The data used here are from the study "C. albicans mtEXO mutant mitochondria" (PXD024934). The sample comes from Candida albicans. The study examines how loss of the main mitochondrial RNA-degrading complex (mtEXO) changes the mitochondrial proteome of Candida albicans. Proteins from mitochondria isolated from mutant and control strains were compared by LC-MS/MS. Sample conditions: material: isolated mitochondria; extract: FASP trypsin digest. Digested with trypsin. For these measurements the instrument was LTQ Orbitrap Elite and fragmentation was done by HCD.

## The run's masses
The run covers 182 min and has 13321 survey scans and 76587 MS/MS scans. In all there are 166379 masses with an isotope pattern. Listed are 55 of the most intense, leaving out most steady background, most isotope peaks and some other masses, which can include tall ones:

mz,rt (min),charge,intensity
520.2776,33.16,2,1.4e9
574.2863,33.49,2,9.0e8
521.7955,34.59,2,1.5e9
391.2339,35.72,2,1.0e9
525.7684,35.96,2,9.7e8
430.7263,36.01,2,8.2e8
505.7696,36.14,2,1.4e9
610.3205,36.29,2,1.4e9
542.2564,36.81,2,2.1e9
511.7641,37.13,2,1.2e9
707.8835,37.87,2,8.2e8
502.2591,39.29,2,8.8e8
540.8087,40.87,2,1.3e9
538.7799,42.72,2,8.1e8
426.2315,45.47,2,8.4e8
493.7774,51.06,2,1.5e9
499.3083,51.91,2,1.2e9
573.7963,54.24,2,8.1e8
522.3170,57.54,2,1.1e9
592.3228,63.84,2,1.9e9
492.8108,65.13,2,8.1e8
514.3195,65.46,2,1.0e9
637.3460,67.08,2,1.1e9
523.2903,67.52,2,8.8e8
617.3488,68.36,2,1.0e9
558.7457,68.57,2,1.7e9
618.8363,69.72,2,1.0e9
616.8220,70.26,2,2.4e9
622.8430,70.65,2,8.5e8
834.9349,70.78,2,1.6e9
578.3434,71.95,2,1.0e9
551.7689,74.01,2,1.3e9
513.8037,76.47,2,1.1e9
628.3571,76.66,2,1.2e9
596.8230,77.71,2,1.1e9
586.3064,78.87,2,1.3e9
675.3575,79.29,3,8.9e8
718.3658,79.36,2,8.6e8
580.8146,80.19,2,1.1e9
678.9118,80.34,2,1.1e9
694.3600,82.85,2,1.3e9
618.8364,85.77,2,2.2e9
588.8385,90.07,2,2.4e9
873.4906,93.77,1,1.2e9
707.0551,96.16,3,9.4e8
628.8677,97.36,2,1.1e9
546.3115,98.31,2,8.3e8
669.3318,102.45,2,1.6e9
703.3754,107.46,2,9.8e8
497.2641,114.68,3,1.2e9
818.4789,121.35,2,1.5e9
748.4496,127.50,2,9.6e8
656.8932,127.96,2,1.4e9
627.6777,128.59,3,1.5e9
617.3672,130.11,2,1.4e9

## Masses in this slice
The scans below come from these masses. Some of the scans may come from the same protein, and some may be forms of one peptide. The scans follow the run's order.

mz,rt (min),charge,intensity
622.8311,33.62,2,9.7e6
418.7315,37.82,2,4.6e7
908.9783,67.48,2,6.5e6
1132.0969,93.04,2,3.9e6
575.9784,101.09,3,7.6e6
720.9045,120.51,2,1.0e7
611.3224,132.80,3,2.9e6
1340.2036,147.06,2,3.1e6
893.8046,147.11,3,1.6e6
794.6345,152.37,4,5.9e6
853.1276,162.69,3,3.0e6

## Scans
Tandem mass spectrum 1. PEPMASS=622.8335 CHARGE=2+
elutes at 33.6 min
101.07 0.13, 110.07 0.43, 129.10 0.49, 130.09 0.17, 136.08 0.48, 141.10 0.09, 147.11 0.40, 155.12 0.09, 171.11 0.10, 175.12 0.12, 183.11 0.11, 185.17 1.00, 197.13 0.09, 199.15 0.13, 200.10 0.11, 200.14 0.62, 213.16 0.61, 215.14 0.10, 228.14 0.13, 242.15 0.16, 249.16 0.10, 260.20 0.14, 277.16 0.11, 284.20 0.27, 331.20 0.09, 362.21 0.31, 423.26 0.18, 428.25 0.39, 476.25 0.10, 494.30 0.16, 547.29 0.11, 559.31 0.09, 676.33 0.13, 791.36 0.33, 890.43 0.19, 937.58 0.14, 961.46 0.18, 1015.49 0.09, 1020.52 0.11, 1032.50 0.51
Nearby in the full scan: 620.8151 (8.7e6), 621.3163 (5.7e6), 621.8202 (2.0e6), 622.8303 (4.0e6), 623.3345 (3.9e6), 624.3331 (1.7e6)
Hits:
- IVAAVDEANSQK: 0.99
Protein: Clathrin-associated protein AP-3 complex component APS3 (APS3, Q59QC5)
Fragment annotation: y(1) = 147.11 | y(3) = 362.21 | y(4) = 476.25 | y(5) = 547.29 | y(6) = 676.33 | y(7) = 791.36 | y(8) = 890.43 | y(9) = 961.46 | y(10) = 1032.50 | b(2) = 213.16 | b(3) = 284.20 | y(1)-H2O = 129.10 | y(1)-NH3 = 130.09 | a(2) = 185.17 | int(VA) = 171.11 | int(VAA) = 242.15 | Q immonium = 101.07

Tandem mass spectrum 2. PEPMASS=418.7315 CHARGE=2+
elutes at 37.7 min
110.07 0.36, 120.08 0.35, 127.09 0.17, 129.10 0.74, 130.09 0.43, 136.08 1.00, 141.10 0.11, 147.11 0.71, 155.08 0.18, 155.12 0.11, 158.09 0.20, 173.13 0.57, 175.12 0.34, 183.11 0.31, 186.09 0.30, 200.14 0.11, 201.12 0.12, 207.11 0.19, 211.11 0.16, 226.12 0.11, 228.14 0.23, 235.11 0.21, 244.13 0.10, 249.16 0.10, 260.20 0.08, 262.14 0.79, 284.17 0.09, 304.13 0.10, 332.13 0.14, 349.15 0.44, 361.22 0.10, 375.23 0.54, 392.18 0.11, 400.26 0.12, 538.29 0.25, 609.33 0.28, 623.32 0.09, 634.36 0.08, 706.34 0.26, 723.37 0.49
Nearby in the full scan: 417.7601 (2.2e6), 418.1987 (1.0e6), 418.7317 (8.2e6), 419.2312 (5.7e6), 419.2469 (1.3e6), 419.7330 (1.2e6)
Hits:
- INAYLDK: 0.98
Protein: Hgt2p (HGT2, Q59VZ0)
Fragment annotation: y(1) = 147.11 | y(2) = 262.14 | y(3) = 375.23 | y(4) = 538.29 | y(5) = 609.33 | y(6) = 723.37 | b(2) = 228.14 | y(1)-H2O = 129.10 | y(1)-NH3 = 130.09 | y(2)-H2O = 244.13 | b(2)-NH3 = 211.11 | a(2) = 200.14 | int(NA-CO) = 158.09 | int(NA) = 186.09 | int(AY-CO) = 207.11 | int(AY) = 235.11 | int(NAY) = 349.15 | int(YLD) = 392.18 | Y immonium = 136.08

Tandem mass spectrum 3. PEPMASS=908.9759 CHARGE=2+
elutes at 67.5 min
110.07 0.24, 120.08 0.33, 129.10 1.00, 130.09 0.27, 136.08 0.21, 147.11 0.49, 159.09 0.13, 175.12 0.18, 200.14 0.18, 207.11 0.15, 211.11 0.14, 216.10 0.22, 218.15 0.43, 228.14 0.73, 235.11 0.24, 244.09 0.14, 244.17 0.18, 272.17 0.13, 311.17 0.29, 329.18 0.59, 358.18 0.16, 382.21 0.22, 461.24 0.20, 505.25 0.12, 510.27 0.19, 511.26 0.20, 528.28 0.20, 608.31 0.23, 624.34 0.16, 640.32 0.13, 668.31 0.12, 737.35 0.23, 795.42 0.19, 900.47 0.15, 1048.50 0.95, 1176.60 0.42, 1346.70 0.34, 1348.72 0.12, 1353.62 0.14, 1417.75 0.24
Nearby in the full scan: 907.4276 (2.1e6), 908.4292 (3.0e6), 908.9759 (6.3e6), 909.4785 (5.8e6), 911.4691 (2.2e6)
Hits:
- LNTAAGIKPVDEFNEAK: 0.90
Protein: 5-methyltetrahydropteroyltriglutamate--homocysteine methyltransferase (MET6, P82610)
Fragment annotation: y(1) = 147.11 | y(2) = 218.15 | y(4) = 461.24 | y(5) = 608.31 | y(6) = 737.35 | y(9) = 1048.50 | y(10) = 1176.60 | y(12) = 1346.70 | y(13) = 1417.75 | y(15)²⁺ = 795.42 | b(2) = 228.14 | b(3) = 329.18 | b(6) = 528.28 | y(1)-H2O = 129.10 | y(1)-NH3 = 130.09 | b(2)-NH3 = 211.11 | b(3)-H2O = 311.17 | b(4)-H2O = 382.21 | b(6)-H2O = 510.27 | b(6)-NH3 = 511.26 | b(7)-NH3 = 624.34 | a(2) = 200.14 | prec-NH3²⁺ = 900.47 | int(NT) = 216.10 | int(NE) = 244.09 | int(NTAA) = 358.18 | F immonium = 120.08

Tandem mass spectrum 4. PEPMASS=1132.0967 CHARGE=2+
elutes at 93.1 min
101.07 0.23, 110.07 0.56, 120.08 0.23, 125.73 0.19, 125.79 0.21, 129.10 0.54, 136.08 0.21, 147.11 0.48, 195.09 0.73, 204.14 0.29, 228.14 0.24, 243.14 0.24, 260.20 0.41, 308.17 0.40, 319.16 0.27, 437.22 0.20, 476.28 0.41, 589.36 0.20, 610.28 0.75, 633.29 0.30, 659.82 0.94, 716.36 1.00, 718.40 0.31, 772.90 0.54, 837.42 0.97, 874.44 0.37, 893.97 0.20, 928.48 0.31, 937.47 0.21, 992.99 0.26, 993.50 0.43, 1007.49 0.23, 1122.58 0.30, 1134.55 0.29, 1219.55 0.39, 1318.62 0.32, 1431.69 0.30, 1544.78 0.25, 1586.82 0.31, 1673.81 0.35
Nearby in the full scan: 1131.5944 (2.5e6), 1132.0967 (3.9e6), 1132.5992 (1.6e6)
Hits:
- VQAHGDRENPDVLIEISEIK with an M+1 precursor: 0.99
Protein: Hgt2p (HGT2, Q59VZ0)
Fragment annotation: y(1) = 147.11 | y(2) = 260.20 | y(4) = 476.28 | y(5) = 589.36 | y(6) = 718.40 | b(2) = 228.14 | b(9) = 1007.49 | b(11) = 1219.55 | b(11)²⁺ = 610.28 | b(12) = 1318.62 | b(12)²⁺ = 659.82 | b(13) = 1431.69 | b(13)²⁺ = 716.36 | b(14) = 1544.78 | b(14)²⁺ = 772.90 | b(15) = 1673.81 | b(15)²⁺ = 837.42 | b(16)²⁺ = 893.97 | b(17)²⁺ = 937.47 | y(1)-H2O = 129.10 | b(17)-H2O²⁺ = 928.48 | b(18)-H2O²⁺ = 992.99 | b(18)-NH3²⁺ = 993.50 | prec-H2O²⁺ = 1122.58 | int(HG) = 195.09 | int(IE) = 243.14 | Q immonium = 101.07 | H immonium = 110.07

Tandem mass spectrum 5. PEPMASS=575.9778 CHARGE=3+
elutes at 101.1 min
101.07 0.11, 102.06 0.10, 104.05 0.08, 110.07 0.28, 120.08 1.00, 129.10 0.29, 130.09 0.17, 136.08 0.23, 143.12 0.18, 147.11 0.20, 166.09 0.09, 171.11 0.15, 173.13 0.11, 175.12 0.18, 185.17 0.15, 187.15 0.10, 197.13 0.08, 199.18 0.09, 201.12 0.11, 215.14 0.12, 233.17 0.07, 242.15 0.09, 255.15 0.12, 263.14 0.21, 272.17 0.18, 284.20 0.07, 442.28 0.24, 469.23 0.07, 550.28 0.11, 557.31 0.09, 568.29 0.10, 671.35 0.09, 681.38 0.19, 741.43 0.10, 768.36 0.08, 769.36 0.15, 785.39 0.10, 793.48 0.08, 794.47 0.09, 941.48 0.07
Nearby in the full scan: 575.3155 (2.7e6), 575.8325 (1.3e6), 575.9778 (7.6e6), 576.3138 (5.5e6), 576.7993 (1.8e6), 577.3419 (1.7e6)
Hits:
- MIHSVLIFNNDGLPR: 0.99
Protein: Clathrin-associated protein AP-3 complex component APS3 (APS3, Q59QC5)
Fragment annotation: y(1) = 175.12 | y(2) = 272.17 | y(4) = 442.28 | y(5) = 557.31 | y(6) = 671.35 | y(7) = 785.39 | b(4) = 469.23 | b(5) = 568.29 | b(6) = 681.38 | b(7) = 794.47 | y(2)-NH3 = 255.15 | y(7)-NH3 = 768.36 | b(5)-H2O = 550.28 | int(GL-CO) = 143.12 | int(GL) = 171.11 | M immonium = 104.05 | H immonium = 110.07 | F immonium = 120.08

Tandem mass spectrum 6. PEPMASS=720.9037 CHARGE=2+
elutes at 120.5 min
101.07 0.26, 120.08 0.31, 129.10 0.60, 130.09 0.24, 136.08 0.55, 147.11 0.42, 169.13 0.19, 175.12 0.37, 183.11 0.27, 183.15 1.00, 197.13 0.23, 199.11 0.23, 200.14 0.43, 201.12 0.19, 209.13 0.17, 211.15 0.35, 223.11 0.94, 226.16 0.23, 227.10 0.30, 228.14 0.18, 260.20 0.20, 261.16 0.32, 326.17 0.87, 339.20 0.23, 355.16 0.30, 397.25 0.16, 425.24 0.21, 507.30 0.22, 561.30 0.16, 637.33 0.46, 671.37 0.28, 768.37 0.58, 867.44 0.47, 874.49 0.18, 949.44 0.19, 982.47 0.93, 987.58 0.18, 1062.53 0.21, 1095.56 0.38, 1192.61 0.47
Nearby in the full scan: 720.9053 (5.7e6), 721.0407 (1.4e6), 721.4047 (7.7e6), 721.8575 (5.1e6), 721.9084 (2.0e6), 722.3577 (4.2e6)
Hits:
- VPEQLDEVASILK: 0.99
Protein: 5-methyltetrahydropteroyltriglutamate--homocysteine methyltransferase (MET6, P82610)
Fragment annotation: y(1) = 147.11 | y(2) = 260.20 | y(8) = 874.49 | y(9) = 987.58 | y(12)²⁺ = 671.37 | b(2) = 197.13 | b(3) = 326.17 | y(1)-H2O = 129.10 | y(1)-NH3 = 130.09 | a(2) = 169.13 | Q immonium = 101.07
Probable second peptide in the scan: SYPLDVMGEIYR (2+, m/z 721.86): y(1) = 175.12 | y(5) = 637.33 | y(6) = 768.37 | y(7) = 867.44 | y(8) = 982.47 | y(9) = 1095.56 | y(10) = 1192.61

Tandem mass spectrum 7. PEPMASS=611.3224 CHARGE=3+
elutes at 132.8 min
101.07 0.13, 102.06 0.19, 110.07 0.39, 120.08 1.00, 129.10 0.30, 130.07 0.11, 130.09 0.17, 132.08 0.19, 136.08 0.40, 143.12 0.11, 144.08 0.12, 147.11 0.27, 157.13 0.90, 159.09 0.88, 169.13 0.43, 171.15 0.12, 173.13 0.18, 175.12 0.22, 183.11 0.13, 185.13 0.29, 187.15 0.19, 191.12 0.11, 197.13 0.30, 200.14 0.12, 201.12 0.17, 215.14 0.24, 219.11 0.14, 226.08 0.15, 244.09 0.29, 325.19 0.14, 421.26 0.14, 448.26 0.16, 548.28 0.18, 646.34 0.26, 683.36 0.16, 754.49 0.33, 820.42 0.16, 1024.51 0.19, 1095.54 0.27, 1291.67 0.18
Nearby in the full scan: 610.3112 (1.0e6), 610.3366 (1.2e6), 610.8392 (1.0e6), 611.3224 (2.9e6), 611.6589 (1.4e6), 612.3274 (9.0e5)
Hits:
- AIENLPVAGFHFDFVR: 0.99
Protein: 5-methyltetrahydropteroyltriglutamate--homocysteine methyltransferase (MET6, P82610)
Fragment annotation: y(1) = 175.12 | y(3) = 421.26 | y(5) = 683.36 | y(6) = 820.42 | y(8) = 1024.51 | y(9) = 1095.54 | y(9)²⁺ = 548.28 | y(11) = 1291.67 | y(11)²⁺ = 646.34 | b(2) = 185.13 | a(2) = 157.13 | int(PV-CO) = 169.13 | int(PV) = 197.13 | int(EN-H2O) = 226.08 | int(EN) = 244.09 | int(NLP) = 325.19 | E immonium = 102.06 | H immonium = 110.07 | F immonium = 120.08

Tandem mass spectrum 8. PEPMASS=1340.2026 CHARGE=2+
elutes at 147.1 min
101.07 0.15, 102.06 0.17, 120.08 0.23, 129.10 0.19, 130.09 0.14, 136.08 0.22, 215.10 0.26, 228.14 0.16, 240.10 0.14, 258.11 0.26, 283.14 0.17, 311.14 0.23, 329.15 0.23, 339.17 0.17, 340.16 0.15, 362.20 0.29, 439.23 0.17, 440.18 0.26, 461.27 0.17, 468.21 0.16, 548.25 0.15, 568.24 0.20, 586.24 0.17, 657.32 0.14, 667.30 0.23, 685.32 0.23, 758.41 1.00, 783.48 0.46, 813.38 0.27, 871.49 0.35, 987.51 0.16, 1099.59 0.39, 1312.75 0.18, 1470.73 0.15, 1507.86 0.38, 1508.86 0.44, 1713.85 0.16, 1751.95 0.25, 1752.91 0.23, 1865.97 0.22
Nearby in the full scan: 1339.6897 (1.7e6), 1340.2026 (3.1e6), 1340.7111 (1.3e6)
Hits:
- EAGAEQVQIDEPVLVLDLPEAVQSK with an M+2 precursor: 0.90
- EAGAEQVQ[Deamidated]IDEPVLVLDLPEAVQSK with an M+1 precursor: 0.05
The 1 Da shift has two readings: isotope or deamidation.
Protein: 5-methyltetrahydropteroyltriglutamate--homocysteine methyltransferase (MET6, P82610)
Fragment annotation (first sequence): y(3) = 362.20 | y(4) = 461.27 | y(7) = 758.41 | y(8) = 871.49 | y(10) = 1099.59 | y(14) = 1507.86 | y(16) = 1751.95 | b(3) = 258.11 | b(4) = 329.15 | b(6) = 586.24 | b(7) = 685.32 | b(8) = 813.38 | y(1)-H2O = 129.10 | y(1)-NH3 = 130.09 | b(3)-H2O = 240.10 | b(4)-H2O = 311.14 | b(5)-H2O = 440.18 | b(6)-H2O = 568.24 | b(7)-H2O = 667.30 | a(1) = 102.06 | a(7) = 657.32 | int(QV) = 228.14 | Q immonium = 101.07 | y(14) 13C = 1508.86

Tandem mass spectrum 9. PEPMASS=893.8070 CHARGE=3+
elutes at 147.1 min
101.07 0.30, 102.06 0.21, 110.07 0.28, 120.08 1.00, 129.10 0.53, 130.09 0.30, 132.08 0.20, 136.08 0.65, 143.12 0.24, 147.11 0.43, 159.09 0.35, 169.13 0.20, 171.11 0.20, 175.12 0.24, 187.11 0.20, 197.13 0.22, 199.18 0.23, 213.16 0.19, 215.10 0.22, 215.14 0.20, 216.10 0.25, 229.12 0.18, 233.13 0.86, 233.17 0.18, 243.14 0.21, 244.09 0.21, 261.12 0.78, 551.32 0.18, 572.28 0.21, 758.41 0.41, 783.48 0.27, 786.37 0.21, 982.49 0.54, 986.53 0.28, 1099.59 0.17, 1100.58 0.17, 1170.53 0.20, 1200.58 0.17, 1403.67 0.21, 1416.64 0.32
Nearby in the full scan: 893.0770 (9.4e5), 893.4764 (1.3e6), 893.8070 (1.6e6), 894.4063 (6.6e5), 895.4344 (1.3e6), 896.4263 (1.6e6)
Hits:
- EAGAEQVQIDEPVLVLDLPEAVQSK with an M+2 precursor: 0.60
Protein: 5-methyltetrahydropteroyltriglutamate--homocysteine methyltransferase (MET6, P82610), if the peptide is right
Fragment annotation: y(1) = 147.11 | y(7) = 758.41 | y(9) = 986.53 | y(10) = 1099.59 | b(11) = 1170.53 | y(1)-H2O = 129.10 | y(1)-NH3 = 130.09 | a(1) = 102.06 | Q immonium = 101.07

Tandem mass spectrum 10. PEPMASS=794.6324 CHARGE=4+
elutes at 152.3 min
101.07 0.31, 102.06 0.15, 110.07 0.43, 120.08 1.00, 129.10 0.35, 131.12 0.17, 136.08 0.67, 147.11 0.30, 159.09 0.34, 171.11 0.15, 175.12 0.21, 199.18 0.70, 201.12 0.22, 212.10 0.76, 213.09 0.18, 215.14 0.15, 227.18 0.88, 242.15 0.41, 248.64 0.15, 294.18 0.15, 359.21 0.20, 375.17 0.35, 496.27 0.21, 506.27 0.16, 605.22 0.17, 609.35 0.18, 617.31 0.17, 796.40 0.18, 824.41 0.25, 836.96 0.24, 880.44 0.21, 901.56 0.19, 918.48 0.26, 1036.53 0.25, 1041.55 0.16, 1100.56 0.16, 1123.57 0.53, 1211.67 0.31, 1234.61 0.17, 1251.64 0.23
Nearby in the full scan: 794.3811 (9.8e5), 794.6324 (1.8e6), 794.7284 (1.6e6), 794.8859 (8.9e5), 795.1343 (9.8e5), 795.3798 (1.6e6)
Hits:
- DDPNYIQEFSEYPNHIGLGLFDIHSPR with an M+2 precursor: 0.70
- DDPNYIQ[Deamidated]EFSEYPNHIGLGLFDIHSPR with an M+1 precursor: 0.10
- DDPN[Deamidated]YIQEFSEYPNHIGLGLFDIHSPR with an M+1 precursor: 0.05
The 1 Da shift has two readings: isotope or deamidation.
Protein: 5-methyltetrahydropteroyltriglutamate--homocysteine methyltransferase (MET6, P82610)
Fragment annotation (first sequence): y(1) = 175.12 | y(3) = 359.21 | y(4) = 496.27 | y(4)²⁺ = 248.64 | y(5) = 609.35 | y(9) = 1041.55 | y(11) = 1211.67 | y(15)²⁺ = 836.96 | y(16)²⁺ = 918.48 | b(5) = 605.22 | int(PNY) = 375.17 | Q immonium = 101.07 | E immonium = 102.06 | H immonium = 110.07 | F immonium = 120.08 | Y immonium = 136.08

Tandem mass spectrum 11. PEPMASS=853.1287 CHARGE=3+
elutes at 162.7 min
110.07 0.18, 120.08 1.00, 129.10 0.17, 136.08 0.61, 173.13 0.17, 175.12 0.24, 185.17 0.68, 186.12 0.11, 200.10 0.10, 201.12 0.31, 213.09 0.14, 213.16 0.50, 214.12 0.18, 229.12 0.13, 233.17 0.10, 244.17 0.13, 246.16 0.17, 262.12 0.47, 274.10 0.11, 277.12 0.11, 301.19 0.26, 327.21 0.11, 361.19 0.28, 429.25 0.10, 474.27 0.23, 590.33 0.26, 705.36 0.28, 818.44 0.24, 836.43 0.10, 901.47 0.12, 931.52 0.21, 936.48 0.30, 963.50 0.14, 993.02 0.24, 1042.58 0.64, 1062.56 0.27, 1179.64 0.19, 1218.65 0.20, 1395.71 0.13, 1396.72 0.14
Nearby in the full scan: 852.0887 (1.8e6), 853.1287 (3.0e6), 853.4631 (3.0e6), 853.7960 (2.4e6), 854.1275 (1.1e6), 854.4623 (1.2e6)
Hits:
- VLFNVIAEYLSEHPTTLESIGPK: 0.90
Protein: Signal recognition particle SEC65 subunit (SEC65, O14415)
Fragment annotation: y(2) = 244.17 | y(3) = 301.19 | y(10) = 1042.58 | y(11) = 1179.64 | y(11)²⁺ = 590.33 | y(13) = 1395.71 | y(15)²⁺ = 836.43 | y(17)²⁺ = 936.48 | y(18)²⁺ = 993.02 | b(2) = 213.16 | b(4) = 474.27 | y(1)-H2O = 129.10 | a(2) = 185.17 | int(LS-CO) = 173.13 | int(NV-CO) = 186.12 | int(LS) = 201.12 | int(NV) = 214.12 | int(FN) = 262.12 | int(NVI) = 327.21 | int(FNV) = 361.19 | H immonium = 110.07 | F immonium = 120.08 | Y immonium = 136.08 | y(13) 13C = 1396.72

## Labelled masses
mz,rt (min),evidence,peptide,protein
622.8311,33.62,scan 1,IVAAVDEANSQK,APS3
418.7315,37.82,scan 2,INAYLDK,HGT2
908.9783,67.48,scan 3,LNTAAGIKPVDEFNEAK,MET6
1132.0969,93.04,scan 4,VQAHGDRENPDVLIEISEIK with an M+1 precursor,HGT2
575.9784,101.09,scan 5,MIHSVLIFNNDGLPR,APS3
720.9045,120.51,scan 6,VPEQLDEVASILK,MET6
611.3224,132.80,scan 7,AIENLPVAGFHFDFVR,MET6
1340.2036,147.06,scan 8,EAGAEQVQIDEPVLVLDLPEAVQSK with an M+2 precursor,MET6
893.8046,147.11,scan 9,EAGAEQVQIDEPVLVLDLPEAVQSK with an M+2 precursor (uncertain),"MET6, if the peptide is right"
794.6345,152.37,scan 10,DDPNYIQEFSEYPNHIGLGLFDIHSPR with an M+2 precursor (uncertain),MET6
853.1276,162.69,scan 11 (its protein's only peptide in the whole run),VLFNVIAEYLSEHPTTLESIGPK,SEC65 (rests on one peptide)

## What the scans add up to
- Scans 1 and 5: 2 peptides of Clathrin-associated protein AP-3 complex component APS3 (APS3, Q59QC5). These scans cover residues 1-15 and 138-149 of its 175 residues.
- Scans 2 and 4: 2 peptides of Hgt2p (HGT2, Q59VZ0). These scans cover residues 16-22 and 234-253 of its 545 residues.
- Scans 3, 6, 7, 8 and 10: 5 peptides of 5-methyltetrahydropteroyltriglutamate--homocysteine methyltransferase (MET6, P82610). These scans cover residues 142-158, 209-233, 264-292 and 684-710 of its 767 residues. Scan 9 may belong here too.